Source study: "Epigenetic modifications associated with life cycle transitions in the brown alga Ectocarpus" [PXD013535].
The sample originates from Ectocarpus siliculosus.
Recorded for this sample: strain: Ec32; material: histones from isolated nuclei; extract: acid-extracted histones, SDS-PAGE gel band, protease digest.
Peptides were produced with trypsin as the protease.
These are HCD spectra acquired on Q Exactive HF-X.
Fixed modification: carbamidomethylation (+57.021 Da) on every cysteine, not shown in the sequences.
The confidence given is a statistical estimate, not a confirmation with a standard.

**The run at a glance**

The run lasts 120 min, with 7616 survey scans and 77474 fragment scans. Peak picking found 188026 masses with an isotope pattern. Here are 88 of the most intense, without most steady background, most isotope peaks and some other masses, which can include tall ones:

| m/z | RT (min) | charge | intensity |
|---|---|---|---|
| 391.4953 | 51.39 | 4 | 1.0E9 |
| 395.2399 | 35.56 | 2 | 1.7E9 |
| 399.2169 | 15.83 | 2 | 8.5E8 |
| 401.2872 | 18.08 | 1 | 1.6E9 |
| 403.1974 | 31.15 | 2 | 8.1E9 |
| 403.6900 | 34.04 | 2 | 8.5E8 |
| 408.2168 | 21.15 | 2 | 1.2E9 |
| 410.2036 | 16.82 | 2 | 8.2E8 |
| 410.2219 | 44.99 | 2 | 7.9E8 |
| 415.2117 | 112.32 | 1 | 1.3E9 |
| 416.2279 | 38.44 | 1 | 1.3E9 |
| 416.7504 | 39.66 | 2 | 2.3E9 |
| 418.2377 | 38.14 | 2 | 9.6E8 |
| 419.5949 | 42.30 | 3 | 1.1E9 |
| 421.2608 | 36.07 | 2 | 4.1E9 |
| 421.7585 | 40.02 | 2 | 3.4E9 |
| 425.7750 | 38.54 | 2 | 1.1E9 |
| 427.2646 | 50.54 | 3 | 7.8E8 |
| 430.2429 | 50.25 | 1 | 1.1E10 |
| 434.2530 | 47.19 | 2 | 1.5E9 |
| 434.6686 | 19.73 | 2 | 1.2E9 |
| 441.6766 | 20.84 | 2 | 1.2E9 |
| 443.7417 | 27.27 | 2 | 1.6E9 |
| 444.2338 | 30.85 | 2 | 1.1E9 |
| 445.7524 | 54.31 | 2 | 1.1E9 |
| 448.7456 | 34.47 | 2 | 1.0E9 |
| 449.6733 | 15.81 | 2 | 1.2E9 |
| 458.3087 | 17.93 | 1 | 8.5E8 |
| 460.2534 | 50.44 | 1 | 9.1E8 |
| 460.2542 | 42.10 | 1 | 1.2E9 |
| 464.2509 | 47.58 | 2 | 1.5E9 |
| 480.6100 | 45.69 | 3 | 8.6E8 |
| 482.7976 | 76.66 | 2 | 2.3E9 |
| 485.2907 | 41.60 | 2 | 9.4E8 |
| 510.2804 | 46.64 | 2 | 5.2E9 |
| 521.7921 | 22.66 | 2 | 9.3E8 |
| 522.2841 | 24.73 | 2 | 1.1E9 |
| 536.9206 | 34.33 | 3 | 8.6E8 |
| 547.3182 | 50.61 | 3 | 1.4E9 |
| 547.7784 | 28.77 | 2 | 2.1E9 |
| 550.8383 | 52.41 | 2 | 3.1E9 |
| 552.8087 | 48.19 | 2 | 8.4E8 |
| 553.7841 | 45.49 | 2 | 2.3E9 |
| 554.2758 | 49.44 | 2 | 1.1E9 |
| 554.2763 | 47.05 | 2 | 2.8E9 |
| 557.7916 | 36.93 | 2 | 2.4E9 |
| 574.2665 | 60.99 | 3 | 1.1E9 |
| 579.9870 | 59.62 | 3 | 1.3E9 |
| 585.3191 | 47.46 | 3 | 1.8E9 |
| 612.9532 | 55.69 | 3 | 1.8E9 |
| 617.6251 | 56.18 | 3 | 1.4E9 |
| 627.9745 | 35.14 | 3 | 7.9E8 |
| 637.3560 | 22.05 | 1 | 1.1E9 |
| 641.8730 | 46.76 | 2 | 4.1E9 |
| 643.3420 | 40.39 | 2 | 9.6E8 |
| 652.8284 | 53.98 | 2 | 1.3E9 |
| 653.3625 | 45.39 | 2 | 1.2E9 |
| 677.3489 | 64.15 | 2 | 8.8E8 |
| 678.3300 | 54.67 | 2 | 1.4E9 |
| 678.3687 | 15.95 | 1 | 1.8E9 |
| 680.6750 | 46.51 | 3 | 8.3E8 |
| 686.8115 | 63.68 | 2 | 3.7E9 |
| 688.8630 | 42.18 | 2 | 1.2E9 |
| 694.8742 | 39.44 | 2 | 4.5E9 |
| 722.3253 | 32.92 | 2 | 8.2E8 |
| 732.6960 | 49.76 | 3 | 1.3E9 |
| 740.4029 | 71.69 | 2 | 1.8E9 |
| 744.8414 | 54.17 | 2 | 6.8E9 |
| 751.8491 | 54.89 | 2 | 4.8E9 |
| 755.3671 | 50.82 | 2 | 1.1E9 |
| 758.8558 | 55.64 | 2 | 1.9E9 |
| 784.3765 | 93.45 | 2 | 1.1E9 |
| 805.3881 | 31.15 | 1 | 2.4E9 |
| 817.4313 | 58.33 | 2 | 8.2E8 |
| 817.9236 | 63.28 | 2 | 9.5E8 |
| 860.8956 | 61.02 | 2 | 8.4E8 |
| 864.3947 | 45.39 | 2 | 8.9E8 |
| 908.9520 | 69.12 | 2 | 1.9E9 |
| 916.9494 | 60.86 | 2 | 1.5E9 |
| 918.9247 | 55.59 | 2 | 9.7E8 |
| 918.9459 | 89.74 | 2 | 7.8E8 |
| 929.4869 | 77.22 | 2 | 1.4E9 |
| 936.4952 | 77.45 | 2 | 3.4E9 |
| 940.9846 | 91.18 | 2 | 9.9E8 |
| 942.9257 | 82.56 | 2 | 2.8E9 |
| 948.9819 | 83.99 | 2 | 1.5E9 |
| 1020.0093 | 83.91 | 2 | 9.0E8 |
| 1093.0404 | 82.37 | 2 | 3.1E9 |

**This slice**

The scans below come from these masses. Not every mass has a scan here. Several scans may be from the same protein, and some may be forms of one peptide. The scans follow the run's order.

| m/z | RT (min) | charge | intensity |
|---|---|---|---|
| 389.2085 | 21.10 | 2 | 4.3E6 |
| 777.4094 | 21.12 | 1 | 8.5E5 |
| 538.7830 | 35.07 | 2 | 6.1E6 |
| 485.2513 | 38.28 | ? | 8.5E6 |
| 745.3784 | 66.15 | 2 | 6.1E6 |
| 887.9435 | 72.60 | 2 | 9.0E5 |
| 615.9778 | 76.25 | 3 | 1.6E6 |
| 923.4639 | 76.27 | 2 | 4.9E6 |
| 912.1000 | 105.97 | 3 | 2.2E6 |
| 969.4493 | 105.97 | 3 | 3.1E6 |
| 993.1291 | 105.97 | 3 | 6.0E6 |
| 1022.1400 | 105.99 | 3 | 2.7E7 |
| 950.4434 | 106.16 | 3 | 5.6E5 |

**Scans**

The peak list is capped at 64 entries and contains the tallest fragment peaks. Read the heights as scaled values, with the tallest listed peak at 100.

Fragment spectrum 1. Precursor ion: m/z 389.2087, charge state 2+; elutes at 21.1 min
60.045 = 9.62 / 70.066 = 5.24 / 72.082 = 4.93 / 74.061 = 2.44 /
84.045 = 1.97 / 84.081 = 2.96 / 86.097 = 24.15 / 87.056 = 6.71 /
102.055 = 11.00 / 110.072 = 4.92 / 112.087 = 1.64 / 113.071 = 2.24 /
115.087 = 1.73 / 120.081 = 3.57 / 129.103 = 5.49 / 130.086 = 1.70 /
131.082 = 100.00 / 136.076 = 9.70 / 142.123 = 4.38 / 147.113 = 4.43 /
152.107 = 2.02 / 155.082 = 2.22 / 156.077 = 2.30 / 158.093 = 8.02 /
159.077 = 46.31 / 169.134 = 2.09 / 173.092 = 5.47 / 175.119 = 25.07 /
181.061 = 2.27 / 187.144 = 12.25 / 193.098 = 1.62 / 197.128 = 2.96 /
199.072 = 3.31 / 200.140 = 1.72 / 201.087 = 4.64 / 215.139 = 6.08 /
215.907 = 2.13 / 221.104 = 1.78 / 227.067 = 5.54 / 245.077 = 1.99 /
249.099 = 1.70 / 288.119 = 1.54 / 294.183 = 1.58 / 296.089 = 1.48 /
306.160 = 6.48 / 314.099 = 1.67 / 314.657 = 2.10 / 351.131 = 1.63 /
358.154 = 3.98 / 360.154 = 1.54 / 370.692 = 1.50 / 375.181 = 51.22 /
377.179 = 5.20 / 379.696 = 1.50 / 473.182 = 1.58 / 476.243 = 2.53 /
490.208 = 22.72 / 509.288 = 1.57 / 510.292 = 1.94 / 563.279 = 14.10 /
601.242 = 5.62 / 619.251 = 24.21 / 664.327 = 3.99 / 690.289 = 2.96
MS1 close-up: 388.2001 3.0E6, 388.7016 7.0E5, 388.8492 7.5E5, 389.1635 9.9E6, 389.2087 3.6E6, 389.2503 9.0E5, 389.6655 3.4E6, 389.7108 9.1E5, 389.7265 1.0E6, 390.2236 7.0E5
Assigned peaks: 175.119 is y1 +R; 377.179 is y3 +SD; 476.243 is y4 +V; 563.279 is y5 +S; 664.327 is y6 +T; 215.139 is b2 +LT; 158.093 is y1-NH3; 360.154 is y3-NH3; 197.128 is b2-H2O; 187.144 is a2; 60.045 is immonium S; 72.082 is immonium V; 74.061 is immonium T; 86.097 is immonium L/I; 112.087 is immonium R-NH3
Top candidate: LTSVSDR
Conf.: almost certain
Close rivals: -
Source protein: ferredoxin--NADP(+) reductase (Esi_0112_0005, D8LCX8)

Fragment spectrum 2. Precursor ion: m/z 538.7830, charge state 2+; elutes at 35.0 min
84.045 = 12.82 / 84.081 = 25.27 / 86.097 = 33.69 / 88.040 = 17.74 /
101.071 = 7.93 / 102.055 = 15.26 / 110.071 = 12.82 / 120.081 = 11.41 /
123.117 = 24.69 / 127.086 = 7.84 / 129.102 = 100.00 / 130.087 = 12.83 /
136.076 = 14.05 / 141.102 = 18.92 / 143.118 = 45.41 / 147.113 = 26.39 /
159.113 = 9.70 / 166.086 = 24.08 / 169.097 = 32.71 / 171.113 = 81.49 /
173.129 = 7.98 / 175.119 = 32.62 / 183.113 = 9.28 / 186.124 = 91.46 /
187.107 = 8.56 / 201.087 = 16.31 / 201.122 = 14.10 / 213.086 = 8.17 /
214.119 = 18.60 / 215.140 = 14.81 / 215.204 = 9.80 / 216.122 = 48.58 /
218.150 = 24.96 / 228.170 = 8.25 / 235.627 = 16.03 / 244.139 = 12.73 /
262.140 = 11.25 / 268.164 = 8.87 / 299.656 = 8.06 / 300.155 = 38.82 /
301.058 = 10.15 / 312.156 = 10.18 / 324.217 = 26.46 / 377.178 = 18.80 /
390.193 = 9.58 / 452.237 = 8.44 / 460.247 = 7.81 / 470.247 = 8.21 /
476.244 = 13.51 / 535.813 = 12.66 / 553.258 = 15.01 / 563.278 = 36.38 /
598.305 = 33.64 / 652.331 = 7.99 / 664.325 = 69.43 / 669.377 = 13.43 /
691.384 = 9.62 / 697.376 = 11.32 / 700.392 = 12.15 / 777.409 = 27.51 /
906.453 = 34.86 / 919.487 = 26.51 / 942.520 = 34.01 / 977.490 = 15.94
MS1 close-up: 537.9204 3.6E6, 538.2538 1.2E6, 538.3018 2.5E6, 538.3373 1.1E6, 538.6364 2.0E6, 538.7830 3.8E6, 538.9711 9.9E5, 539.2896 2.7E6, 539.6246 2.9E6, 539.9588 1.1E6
Compared with scan 1, the neutral mass is about 299.15 Da heavier. Shared peaks include that scan's y1, y3, y4, y5 and y6.
Assigned peaks: 175.119 is y1 +R; 377.178 is y3 +SD; 476.244 is y4 +V; 563.278 is y5 +S; 664.325 is y6 +T; 777.409 is y7 +L; 906.453 is y8 +E; 977.490 is y9 +A; 171.113 is b2 +VA; 300.155 is b3 +E; 700.392 is b7; 143.118 is a2; 84.045 is immonium E-H2O; 86.097 is immonium L/I; 88.040 is immonium D; 102.055 is immonium E
Top candidate: VAELTSVSDR
Conf.: almost certain
Close rivals: -
Source protein: ferredoxin--NADP(+) reductase (Esi_0112_0005, D8LCX8)

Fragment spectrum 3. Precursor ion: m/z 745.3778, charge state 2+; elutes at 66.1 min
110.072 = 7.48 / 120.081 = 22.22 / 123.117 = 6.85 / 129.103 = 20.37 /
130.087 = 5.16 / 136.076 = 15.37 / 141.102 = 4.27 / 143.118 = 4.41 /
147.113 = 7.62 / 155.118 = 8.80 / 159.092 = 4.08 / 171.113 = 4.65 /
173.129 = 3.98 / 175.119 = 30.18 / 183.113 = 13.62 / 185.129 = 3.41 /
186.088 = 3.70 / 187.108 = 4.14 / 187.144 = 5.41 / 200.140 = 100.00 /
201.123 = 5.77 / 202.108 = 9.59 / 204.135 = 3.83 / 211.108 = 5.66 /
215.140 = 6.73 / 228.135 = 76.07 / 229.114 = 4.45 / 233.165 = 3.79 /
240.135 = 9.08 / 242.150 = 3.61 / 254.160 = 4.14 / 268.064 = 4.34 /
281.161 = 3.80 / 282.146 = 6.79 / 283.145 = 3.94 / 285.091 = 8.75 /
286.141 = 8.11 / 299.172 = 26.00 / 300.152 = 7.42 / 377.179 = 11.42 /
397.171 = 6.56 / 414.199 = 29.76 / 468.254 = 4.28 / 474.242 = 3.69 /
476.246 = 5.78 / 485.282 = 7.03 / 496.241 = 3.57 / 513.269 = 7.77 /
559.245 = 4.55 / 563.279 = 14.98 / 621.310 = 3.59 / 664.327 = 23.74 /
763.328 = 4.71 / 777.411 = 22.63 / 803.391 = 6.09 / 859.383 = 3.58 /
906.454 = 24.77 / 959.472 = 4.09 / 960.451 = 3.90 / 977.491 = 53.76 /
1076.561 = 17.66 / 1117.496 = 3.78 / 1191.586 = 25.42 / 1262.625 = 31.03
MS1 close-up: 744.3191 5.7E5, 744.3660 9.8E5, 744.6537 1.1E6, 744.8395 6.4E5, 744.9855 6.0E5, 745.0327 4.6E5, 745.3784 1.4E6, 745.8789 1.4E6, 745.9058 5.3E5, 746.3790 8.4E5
Compared with scan 2, the neutral mass is about 413.19 Da heavier. The peaks in common include scan 2's y1, y3, y4, y5, y6, y7, y8 and y9.
Assigned peaks: 175.119 is y1 +R; 377.179 is y3 +SD; 476.246 is y4 +V; 563.279 is y5 +S; 664.327 is y6 +T; 777.411 is y7 +L; 906.454 is y8 +E; 977.491 is y9 +A; 1076.561 is y10 +V; 1191.586 is y11 +D; 1262.625 is y12 +A; 228.135 is b2 +NL; 299.172 is b3 +A; 414.199 is b4 +D; 513.269 is b5 +V; 959.472 is y9-H2O; 211.108 is b2-NH3; 281.161 is b3-H2O; 282.146 is b3-NH3; 397.171 is b4-NH3; 496.241 is b5-NH3; 200.140 is a2; 143.118 is internal-VA-CO; 171.113 is internal-VA; 185.129 is internal-LA; 187.108 is internal-SV; 187.144 is internal-LT-CO; 215.140 is internal-LT; 286.141 is internal-ADV
Top candidate: NLADVAELTSVSDR
Conf.: almost certain
Close rivals: -
Source protein: ferredoxin--NADP(+) reductase (Esi_0112_0005, D8LCX8)

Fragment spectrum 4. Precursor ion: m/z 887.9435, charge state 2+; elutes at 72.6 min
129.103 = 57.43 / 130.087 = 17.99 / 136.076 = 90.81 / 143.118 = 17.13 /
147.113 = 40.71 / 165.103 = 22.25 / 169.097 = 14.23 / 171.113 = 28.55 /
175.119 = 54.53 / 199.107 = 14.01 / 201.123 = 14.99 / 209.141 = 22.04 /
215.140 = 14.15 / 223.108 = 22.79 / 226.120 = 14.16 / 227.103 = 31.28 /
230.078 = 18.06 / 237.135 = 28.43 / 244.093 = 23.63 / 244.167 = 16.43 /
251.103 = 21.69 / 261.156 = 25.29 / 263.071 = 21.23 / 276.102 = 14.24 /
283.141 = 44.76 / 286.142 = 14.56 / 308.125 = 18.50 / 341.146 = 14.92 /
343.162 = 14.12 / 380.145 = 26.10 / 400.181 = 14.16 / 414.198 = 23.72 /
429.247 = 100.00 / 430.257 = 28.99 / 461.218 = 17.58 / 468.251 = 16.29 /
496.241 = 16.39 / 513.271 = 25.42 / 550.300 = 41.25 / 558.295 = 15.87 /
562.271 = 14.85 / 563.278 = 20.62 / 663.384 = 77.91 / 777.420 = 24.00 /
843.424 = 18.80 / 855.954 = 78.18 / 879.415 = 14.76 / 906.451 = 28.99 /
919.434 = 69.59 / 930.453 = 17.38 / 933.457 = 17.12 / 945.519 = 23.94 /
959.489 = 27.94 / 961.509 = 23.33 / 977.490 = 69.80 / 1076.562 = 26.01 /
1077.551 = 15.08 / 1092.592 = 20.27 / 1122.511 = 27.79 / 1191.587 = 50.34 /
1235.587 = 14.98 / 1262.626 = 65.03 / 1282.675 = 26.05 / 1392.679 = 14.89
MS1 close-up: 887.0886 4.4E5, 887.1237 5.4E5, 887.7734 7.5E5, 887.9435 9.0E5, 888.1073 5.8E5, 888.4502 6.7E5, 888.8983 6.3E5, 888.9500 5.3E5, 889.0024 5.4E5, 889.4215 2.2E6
Compared with scan 3, this peptide measures about 285.13 Da heavier. Recurring here: scan 3's y1, y5, y7, y8, y9, y10, y11 and y12. Moved by the same mass: scan 3's b2 to 513.271 (b5 here).
Assigned peaks: 175.119 is y1 +R; 563.278 is y5; 777.420 is y7 +LT; 906.451 is y8 +E; 977.490 is y9 +A; 1076.562 is y10 +V; 1191.587 is y11 +D; 1262.626 is y12 +A; 171.113 is b2 +VA; 286.142 is b3 +D; 400.181 is b4 +N; 513.271 is b5 +L; 959.489 is y9-H2O; 496.241 is b5-NH3; 143.118 is a2; 343.162 is internal-DNL; 414.198 is internal-ADNL
Top candidate: VADNLADVAELTSVSDR
Conf.: almost certain
Close rivals: -
Source protein: ferredoxin--NADP(+) reductase (Esi_0112_0005, D8LCX8)

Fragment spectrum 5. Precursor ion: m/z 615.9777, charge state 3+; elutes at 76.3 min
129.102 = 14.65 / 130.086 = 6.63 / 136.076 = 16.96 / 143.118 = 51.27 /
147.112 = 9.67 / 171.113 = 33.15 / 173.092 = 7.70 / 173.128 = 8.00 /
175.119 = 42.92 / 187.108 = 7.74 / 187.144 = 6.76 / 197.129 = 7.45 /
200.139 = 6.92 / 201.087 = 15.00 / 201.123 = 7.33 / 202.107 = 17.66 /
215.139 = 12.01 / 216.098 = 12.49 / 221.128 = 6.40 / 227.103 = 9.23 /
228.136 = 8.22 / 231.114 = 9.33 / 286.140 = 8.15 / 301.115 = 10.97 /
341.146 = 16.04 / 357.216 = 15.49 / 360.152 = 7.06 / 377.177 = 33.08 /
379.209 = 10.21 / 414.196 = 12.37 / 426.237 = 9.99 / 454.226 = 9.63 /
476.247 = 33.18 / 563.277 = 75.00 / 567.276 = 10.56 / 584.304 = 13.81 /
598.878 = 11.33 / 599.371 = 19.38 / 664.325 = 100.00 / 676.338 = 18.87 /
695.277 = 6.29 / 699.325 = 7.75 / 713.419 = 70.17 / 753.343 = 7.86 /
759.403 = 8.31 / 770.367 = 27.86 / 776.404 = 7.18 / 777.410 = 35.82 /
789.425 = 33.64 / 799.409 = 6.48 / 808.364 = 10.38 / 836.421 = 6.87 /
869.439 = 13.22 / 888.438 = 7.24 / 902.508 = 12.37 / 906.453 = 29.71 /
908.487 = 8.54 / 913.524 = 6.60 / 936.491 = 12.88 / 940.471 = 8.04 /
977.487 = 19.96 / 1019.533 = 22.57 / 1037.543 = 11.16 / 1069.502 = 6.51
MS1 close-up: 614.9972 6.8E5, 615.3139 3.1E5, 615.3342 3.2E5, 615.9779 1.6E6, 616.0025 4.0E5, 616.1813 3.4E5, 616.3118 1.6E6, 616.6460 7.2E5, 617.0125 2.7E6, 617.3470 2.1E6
Relative to scan 4, the neutral mass is about 71.04 Da heavier. Shared peaks include scan 4's y1, y5, y7, y8 and y9. Shifted by that mass: that scan's b5 to 584.304 (b6 here).
Assigned peaks: 175.119 is y1 +R; 377.177 is y3 +SD; 476.247 is y4 +V; 563.277 is y5 +S; 664.325 is y6 +T; 777.410 is y7 +L; 906.453 is y8 +E; 977.487 is y9 +A; 171.113 is b2 +AV; 584.304 is b6; 770.367 is b8 +AD; 869.439 is b9 +V; 940.471 is b10 +A; 360.152 is y3-NH3; 759.403 is y7-H2O; 888.438 is y8-H2O; 567.276 is b6-NH3; 753.343 is b8-NH3; 143.118 is a2; 173.092 is internal-AE-CO; 187.108 is internal-SV; 187.144 is internal-LT-CO; 197.129 is internal-LT-H2O; 200.139 is internal-NL-CO; 201.087 is internal-AE; 215.139 is internal-LT; 228.136 is internal-NL; 286.140 is internal-VAD; 301.115 is internal-ADN; 414.196 is internal-ADNL
Top candidate: AVADNLADVAELTSVSDR
Conf.: almost certain
Close rivals: -
Source protein: ferredoxin--NADP(+) reductase (Esi_0112_0005, D8LCX8)

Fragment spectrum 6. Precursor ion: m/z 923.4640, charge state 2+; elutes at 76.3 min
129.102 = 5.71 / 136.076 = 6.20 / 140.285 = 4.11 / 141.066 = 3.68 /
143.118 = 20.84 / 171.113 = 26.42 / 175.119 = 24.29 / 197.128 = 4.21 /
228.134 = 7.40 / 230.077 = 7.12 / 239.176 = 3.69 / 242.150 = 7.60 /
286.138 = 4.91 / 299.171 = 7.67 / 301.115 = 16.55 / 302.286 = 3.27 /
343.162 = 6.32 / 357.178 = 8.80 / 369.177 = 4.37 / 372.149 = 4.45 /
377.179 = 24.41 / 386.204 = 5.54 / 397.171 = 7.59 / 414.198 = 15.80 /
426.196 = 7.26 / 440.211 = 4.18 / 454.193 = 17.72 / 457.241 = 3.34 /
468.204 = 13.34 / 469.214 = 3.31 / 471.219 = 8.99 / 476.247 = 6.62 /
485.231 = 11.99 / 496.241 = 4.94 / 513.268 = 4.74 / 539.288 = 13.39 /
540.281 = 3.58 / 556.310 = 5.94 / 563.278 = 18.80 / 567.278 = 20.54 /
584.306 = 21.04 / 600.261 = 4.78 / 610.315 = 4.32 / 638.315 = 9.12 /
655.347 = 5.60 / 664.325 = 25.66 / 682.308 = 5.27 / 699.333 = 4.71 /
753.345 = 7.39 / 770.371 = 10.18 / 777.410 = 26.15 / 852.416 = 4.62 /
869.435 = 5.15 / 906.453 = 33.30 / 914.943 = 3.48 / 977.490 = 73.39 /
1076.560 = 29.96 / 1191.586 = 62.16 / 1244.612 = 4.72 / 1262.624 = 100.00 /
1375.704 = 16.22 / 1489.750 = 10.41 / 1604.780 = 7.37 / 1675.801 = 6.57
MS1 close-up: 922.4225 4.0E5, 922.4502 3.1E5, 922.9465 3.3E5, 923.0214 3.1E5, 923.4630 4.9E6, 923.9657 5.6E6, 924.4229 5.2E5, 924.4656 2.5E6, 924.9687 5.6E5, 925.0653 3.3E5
The same neutral mass as scan 5, at another charge and at about the same time. The peaks in common include scan 5's y1, y3, y4, y5, y6, y7, y8 and y9.
Assigned peaks: 175.119 is y1 +R; 377.179 is y3 +SD; 476.247 is y4 +V; 563.278 is y5 +S; 664.325 is y6 +T; 777.410 is y7 +L; 906.453 is y8 +E; 977.490 is y9 +A; 1076.560 is y10 +V; 1191.586 is y11 +D; 1262.624 is y12 +A; 1375.704 is y13 +L; 1489.750 is y14 +N; 1604.780 is y15 +D; 1675.801 is y16 +A; 171.113 is b2 +AV; 242.150 is b3 +A; 357.178 is b4 +D; 471.219 is b5 +N; 584.306 is b6 +L; 655.347 is b7 +A; 770.371 is b8 +D; 869.435 is b9 +V; 1244.612 is y12-H2O; 454.193 is b5-NH3; 567.278 is b6-NH3; 638.315 is b7-NH3; 753.345 is b8-NH3; 852.416 is b9-NH3; 143.118 is a2; 556.310 is a6; 914.943 is p-NH3(2+); 228.134 is internal-NL; 230.077 is internal-DN; 286.138 is internal-VAD; 299.171 is internal-NLA; 301.115 is internal-ADN; 343.162 is internal-DNL; 414.198 is internal-ADNL
Top candidate: AVADNLADVAELTSVSDR
Conf.: almost certain
Close rivals: -
Source protein: ferredoxin--NADP(+) reductase (Esi_0112_0005, D8LCX8)

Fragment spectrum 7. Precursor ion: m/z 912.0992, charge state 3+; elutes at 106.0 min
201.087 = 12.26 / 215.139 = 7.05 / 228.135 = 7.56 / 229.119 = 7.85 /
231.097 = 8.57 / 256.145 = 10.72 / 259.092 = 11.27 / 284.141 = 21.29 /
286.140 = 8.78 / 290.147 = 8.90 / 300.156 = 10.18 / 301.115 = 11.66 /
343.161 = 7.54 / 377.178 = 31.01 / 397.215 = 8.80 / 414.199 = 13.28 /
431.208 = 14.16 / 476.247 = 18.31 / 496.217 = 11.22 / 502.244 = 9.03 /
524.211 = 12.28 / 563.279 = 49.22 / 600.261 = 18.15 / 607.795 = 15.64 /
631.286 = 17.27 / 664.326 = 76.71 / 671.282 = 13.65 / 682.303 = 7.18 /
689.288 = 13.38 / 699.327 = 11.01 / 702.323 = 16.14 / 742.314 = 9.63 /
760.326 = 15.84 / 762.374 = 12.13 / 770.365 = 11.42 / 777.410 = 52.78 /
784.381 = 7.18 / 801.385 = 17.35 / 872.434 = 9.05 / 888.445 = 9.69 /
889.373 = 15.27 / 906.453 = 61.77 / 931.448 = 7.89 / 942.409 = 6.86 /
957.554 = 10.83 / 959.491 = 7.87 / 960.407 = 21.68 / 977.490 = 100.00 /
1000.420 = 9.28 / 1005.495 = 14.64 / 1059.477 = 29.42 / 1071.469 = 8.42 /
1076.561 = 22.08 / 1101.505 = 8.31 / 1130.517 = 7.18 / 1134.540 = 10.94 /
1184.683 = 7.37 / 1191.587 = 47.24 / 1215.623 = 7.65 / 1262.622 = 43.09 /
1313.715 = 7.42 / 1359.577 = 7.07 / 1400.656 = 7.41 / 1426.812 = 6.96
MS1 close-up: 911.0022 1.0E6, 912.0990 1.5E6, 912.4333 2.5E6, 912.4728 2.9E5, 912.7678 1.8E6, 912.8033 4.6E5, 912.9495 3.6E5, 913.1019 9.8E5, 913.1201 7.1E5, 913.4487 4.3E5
Against scan 6, the neutral mass is about 888.36 Da heavier. The peaks in common include scan 6's y5, y6, y7, y8, y9, y10, y11 and y12. Moved by the same mass: that scan's b2 to 1059.477 (b9 here), b3 to 1130.517 (b10 here), b5 to 1359.577 (b12 here).
Assigned peaks: 290.147 is y2 +DR; 377.178 is y3 +S; 476.247 is y4 +V; 563.279 is y5 +S; 664.326 is y6 +T; 777.410 is y7 +L; 906.453 is y8 +E; 977.490 is y9 +A; 1076.561 is y10 +V; 1191.587 is y11 +D; 1262.622 is y12 +A; 259.092 is b2 +EE; 689.288 is b5 +PWF; 760.326 is b6 +A; 889.373 is b7 +E; 960.407 is b8 +A; 1059.477 is b9 +V; 1130.517 is b10 +A; 1359.577 is b12 +DN; 888.445 is y8-H2O; 524.211 is b4-H2O; 671.282 is b5-H2O; 742.314 is b6-H2O; 231.097 is a2; 201.087 is internal-AE; 215.139 is internal-LT; 228.135 is internal-NL; 256.145 is internal-PW-CO; 284.141 is internal-PW; 286.140 is internal-VAD; 300.156 is internal-EAV; 301.115 is internal-ADN; 343.161 is internal-DNL; 414.199 is internal-ADNL; 431.208 is internal-PWF; 502.244 is internal-PWFA; 631.286 is internal-PWFAE; 702.323 is internal-PWFAEA
Top candidate: EEPWFAEAVADNLADVAELTSVSDR
Conf.: almost certain
Close rivals: -
Source protein: ferredoxin--NADP(+) reductase (Esi_0112_0005, D8LCX8)

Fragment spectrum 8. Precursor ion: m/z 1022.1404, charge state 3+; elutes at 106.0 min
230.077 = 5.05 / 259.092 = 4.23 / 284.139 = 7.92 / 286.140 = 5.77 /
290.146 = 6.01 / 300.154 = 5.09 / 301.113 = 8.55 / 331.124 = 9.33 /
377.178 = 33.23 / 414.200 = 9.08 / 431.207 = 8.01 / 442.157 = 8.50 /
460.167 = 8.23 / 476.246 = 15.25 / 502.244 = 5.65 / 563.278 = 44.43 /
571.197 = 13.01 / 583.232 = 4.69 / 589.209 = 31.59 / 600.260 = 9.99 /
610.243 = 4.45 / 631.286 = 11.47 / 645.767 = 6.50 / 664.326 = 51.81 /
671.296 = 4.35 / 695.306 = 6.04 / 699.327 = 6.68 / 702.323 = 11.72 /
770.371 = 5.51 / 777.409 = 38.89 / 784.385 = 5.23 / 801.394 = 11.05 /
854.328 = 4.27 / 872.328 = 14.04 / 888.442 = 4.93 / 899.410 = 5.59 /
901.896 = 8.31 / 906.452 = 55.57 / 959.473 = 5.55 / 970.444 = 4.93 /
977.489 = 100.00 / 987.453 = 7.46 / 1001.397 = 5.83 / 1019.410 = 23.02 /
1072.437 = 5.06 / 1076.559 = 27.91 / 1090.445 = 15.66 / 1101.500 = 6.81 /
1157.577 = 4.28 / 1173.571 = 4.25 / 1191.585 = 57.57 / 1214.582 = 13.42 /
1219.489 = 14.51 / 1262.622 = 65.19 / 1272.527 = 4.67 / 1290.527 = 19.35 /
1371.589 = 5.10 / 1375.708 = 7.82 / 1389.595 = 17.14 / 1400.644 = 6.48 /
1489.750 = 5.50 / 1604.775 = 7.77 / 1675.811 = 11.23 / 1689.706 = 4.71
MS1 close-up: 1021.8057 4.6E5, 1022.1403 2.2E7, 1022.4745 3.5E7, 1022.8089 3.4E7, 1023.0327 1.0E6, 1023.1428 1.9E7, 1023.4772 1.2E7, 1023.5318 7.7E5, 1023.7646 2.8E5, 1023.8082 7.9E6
Compared with scan 7, this peptide measures about 330.12 Da heavier. The two peak together, so the shorter may have broken off the longer in the ion source. The peaks in common include scan 7's y5, y6, y7, y8, y9, y10, y11 and y12. Shifted by that mass: scan 7's b2 to 589.209 (b6 here), b5 to 1019.410 (b9 here), b6 to 1090.445 (b10 here), b7 to 1219.489 (b11 here), b8 to 1290.527 (b12 here).
Assigned peaks: 290.146 is y2 +DR; 377.178 is y3 +S; 476.246 is y4 +V; 563.278 is y5 +S; 664.326 is y6 +T; 777.409 is y7 +L; 906.452 is y8 +E; 977.489 is y9 +A; 1076.559 is y10 +V; 1191.585 is y11 +D; 1262.622 is y12 +A; 1375.708 is y13 +L; 1489.750 is y14 +N; 1604.775 is y15 +D; 1675.811 is y16 +A; 331.124 is b4; 460.167 is b5 +E; 589.209 is b6 +E; 1019.410 is b9 +PWF; 1090.445 is b10 +A; 1219.489 is b11 +E; 1290.527 is b12 +A; 1389.595 is b13 +V; 1689.706 is b16 +ADN; 888.442 is y8-H2O; 959.473 is y9-H2O; 1173.571 is y11-H2O; 442.157 is b5-H2O; 571.197 is b6-H2O; 854.328 is b8-H2O; 1001.397 is b9-H2O; 1072.437 is b10-H2O; 1272.527 is b12-H2O; 1371.589 is b13-H2O; 230.077 is internal-DN; 259.092 is internal-EE; 284.139 is internal-PW; 286.140 is internal-VAD; 300.154 is internal-EAV; 301.113 is internal-ADN; 414.200 is internal-ADNL; 431.207 is internal-PWF; 502.244 is internal-PWFA; 631.286 is internal-PWFAE; 702.323 is internal-PWFAEA
Top candidate: SAGDEEPWFAEAVADNLADVAELTSVSDR
Conf.: almost certain
Close rivals: -
Source protein: ferredoxin--NADP(+) reductase (Esi_0112_0005, D8LCX8)

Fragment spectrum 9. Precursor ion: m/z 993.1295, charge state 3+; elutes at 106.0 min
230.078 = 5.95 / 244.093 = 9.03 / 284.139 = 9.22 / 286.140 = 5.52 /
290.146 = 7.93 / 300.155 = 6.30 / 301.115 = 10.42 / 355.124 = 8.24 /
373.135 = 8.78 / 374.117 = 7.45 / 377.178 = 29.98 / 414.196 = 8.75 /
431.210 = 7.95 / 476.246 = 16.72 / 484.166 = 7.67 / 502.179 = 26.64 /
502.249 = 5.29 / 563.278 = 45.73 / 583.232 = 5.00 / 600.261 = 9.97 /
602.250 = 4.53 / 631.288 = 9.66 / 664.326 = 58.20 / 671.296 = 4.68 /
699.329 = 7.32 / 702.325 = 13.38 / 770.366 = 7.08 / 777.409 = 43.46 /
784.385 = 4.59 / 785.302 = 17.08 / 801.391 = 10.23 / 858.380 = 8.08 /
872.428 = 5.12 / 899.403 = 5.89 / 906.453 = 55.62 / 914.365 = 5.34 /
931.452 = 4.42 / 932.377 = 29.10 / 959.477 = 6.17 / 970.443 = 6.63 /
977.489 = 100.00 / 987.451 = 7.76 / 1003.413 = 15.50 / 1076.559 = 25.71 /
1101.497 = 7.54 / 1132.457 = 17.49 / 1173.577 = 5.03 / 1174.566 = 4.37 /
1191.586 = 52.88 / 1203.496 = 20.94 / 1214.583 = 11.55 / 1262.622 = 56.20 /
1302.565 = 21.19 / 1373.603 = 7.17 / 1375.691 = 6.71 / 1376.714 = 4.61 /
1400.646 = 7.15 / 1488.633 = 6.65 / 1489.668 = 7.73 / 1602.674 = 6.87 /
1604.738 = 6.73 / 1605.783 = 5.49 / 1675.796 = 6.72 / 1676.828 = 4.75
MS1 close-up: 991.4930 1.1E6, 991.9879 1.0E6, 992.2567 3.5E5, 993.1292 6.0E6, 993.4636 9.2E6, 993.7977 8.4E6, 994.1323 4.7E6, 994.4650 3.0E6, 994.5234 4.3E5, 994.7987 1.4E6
Compared with scan 8, the neutral mass is about 87.03 Da lighter. The two peak together, so the shorter may have broken off the longer in the ion source. Recurring here: scan 8's y5, y6, y7, y8, y9, y10, y11 and y12. Shifted by that mass: scan 8's b4 to 244.093 (b3 here), b5 to 373.135 (b4 here), b6 to 502.179 (b5 here), b9 to 932.377 (b8 here), b10 to 1003.413 (b9 here).
Assigned peaks: 290.146 is y2 +DR; 377.178 is y3 +S; 476.246 is y4 +V; 563.278 is y5 +S; 664.326 is y6 +T; 777.409 is y7 +L; 906.453 is y8 +E; 977.489 is y9 +A; 1076.559 is y10 +V; 1191.586 is y11 +D; 1262.622 is y12 +A; 244.093 is b3 +AGD; 373.135 is b4 +E; 502.179 is b5 +E; 785.302 is b7 +PW; 932.377 is b8 +F; 1003.413 is b9 +A; 1132.457 is b10 +E; 1203.496 is b11 +A; 1302.565 is b12 +V; 1373.603 is b13 +A; 1488.633 is b14 +D; 1602.674 is b15 +N; 959.477 is y9-H2O; 1173.577 is y11-H2O; 1174.566 is y11-NH3; 355.124 is b4-H2O; 484.166 is b5-H2O; 914.365 is b8-H2O; 987.451 is p-NH3(3+); 230.078 is internal-DN; 284.139 is internal-PW; 286.140 is internal-VAD; 300.155 is internal-EAV; 301.115 is internal-ADN; 374.117 is internal-DEE; 414.196 is internal-ADNL; 431.210 is internal-PWF; 631.288 is internal-PWFAE; 702.325 is internal-PWFAEA
Top candidate: AGDEEPWFAEAVADNLADVAELTSVSDR
Conf.: almost certain
Close rivals: -
Source protein: ferredoxin--NADP(+) reductase (Esi_0112_0005, D8LCX8)

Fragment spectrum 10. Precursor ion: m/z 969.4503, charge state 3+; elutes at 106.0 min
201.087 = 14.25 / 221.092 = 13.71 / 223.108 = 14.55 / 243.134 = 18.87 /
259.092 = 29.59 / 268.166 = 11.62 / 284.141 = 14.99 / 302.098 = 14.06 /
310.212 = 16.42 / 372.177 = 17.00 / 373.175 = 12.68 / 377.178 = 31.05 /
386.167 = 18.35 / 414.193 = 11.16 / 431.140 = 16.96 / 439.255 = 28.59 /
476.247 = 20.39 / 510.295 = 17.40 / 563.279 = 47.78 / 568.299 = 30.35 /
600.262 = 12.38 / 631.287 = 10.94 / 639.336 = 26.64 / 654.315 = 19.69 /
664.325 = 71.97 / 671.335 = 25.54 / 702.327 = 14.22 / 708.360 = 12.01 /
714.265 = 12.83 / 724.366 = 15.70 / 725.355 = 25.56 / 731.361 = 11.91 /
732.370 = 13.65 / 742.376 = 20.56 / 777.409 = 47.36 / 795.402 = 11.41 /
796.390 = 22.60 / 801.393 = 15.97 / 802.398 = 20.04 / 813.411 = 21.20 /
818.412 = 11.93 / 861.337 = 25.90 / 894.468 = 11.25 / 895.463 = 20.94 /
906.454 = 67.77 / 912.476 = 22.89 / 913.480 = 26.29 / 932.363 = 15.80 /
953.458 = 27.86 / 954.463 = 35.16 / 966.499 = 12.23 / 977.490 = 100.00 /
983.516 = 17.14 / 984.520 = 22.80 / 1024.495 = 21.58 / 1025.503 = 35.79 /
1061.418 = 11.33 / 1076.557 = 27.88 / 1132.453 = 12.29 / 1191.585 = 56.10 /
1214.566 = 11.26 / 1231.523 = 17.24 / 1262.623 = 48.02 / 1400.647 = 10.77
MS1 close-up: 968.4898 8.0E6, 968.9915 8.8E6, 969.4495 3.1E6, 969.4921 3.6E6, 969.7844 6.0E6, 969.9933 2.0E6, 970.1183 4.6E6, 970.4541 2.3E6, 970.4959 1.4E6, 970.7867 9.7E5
Relative to scan 9, the neutral mass is about 71.04 Da lighter. The two peak together, so the shorter may have broken off the longer in the ion source. Shared peaks include that scan's y5, y6, y7, y8, y9, y10, y11 and y12. Moved by the same mass: that scan's b4 to 302.098 (b3 here), b5 to 431.140 (b4 here), b7 to 714.265 (b6 here), b8 to 861.337 (b7 here), b10 to 1061.418 (b9 here).
Assigned peaks: 377.178 is y3 +SDR; 476.247 is y4 +V; 563.279 is y5 +S; 664.325 is y6 +T; 777.409 is y7 +L; 906.454 is y8 +E; 977.490 is y9 +A; 1076.557 is y10 +V; 1191.585 is y11 +D; 1262.623 is y12 +A; 302.098 is b3 +GDE; 431.140 is b4 +E; 714.265 is b6 +PW; 861.337 is b7 +F; 1061.418 is b9 +AE; 1132.453 is b10 +A; 1231.523 is b11 +V; 201.087 is internal-AE; 243.134 is internal-EL; 259.092 is internal-EE; 284.141 is internal-PW; 631.287 is internal-PWFAE; 702.327 is internal-PWFAEA
Top candidate: GDEEPWFAEAVADNLADVAELTSVSDR
Conf.: almost certain
Close rivals: -
Source protein: ferredoxin--NADP(+) reductase (Esi_0112_0005, D8LCX8)

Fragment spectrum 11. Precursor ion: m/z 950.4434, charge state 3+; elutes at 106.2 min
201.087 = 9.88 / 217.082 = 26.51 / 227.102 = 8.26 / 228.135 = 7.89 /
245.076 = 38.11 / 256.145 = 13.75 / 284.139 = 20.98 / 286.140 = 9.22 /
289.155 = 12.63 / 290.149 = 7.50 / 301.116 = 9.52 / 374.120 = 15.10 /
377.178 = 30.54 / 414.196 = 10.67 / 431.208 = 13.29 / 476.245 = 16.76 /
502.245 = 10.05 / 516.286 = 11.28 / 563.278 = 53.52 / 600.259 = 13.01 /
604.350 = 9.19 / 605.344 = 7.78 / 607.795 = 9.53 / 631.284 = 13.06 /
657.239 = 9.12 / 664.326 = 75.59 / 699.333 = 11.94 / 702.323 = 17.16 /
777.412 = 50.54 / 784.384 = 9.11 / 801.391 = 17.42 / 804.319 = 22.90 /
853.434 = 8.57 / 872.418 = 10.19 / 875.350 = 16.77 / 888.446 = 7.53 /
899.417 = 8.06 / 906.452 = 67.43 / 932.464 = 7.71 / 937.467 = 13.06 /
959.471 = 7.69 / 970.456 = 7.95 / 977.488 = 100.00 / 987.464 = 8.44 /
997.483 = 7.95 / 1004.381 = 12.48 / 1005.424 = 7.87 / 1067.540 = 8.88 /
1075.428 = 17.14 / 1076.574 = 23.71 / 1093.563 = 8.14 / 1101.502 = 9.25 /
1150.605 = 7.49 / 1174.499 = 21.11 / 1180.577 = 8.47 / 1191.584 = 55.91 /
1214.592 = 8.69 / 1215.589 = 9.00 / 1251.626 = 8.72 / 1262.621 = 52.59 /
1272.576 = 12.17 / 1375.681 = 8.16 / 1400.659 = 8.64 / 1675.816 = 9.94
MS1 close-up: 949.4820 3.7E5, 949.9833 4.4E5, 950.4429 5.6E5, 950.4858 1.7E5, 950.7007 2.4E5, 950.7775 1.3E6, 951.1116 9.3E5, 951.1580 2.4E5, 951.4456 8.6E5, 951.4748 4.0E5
Relative to scan 10, this peptide measures about 57.02 Da lighter. Recurring here: that scan's y5, y6, y7, y8, y9, y10, y11 and y12. Moved by the same mass: scan 10's b3 to 245.076 (b2 here), b4 to 374.120 (b3 here), b6 to 657.239 (b5 here), b7 to 804.319 (b6 here), b9 to 1004.381 (b8 here).
Assigned peaks: 290.149 is y2 +DR; 377.178 is y3 +S; 476.245 is y4 +V; 563.278 is y5 +S; 664.326 is y6 +T; 777.412 is y7 +L; 906.452 is y8 +E; 977.488 is y9 +A; 1076.574 is y10 +V; 1191.584 is y11 +D; 1262.621 is y12 +A; 1375.681 is y13 +L; 1675.816 is y16 +ADN; 245.076 is b2 +DE; 374.120 is b3 +E; 657.239 is b5 +PW; 804.319 is b6 +F; 875.350 is b7 +A; 1004.381 is b8 +E; 1075.428 is b9 +A; 1174.499 is b10 +V; 888.446 is y8-H2O; 959.471 is y9-H2O; 217.082 is a2; 201.087 is internal-AE; 227.102 is internal-EP; 228.135 is internal-NL; 256.145 is internal-PW-CO; 284.139 is internal-PW; 286.140 is internal-VAD; 301.116 is internal-ADN; 414.196 is internal-ADNL; 431.208 is internal-PWF; 502.245 is internal-PWFA; 631.284 is internal-PWFAE; 702.323 is internal-PWFAEA
Top candidate: DEEPWFAEAVADNLADVAELTSVSDR
Conf.: almost certain
Close rivals: -
Source protein: ferredoxin--NADP(+) reductase (Esi_0112_0005, D8LCX8)

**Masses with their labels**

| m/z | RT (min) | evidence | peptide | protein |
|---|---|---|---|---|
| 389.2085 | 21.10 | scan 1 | LTSVSDR | ferredoxin--NADP(+) reductase (D8LCX8) |
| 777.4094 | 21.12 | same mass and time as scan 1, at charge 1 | LTSVSDR | ferredoxin--NADP(+) reductase (D8LCX8) |
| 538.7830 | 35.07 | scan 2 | VAELTSVSDR | ferredoxin--NADP(+) reductase (D8LCX8) |
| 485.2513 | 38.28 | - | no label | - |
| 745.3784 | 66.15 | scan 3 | NLADVAELTSVSDR | ferredoxin--NADP(+) reductase (D8LCX8) |
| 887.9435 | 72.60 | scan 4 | VADNLADVAELTSVSDR | ferredoxin--NADP(+) reductase (D8LCX8) |
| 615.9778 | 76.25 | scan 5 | AVADNLADVAELTSVSDR | ferredoxin--NADP(+) reductase (D8LCX8) |
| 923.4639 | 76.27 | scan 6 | AVADNLADVAELTSVSDR | ferredoxin--NADP(+) reductase (D8LCX8) |
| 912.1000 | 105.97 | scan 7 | EEPWFAEAVADNLADVAELTSVSDR | ferredoxin--NADP(+) reductase (D8LCX8) |
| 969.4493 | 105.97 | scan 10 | GDEEPWFAEAVADNLADVAELTSVSDR | ferredoxin--NADP(+) reductase (D8LCX8) |
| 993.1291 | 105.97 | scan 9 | AGDEEPWFAEAVADNLADVAELTSVSDR | ferredoxin--NADP(+) reductase (D8LCX8) |
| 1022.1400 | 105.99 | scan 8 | SAGDEEPWFAEAVADNLADVAELTSVSDR | ferredoxin--NADP(+) reductase (D8LCX8) |
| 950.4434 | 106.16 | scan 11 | DEEPWFAEAVADNLADVAELTSVSDR | ferredoxin--NADP(+) reductase (D8LCX8) |

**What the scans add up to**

- Scans 1, 2, 3, 4, 5, 6, 7, 8, 9, 10 and 11: 10 peptides of ferredoxin--NADP(+) reductase (Esi_0112_0005, D8LCX8). These scans cover residues 44-72 of its 414 residues.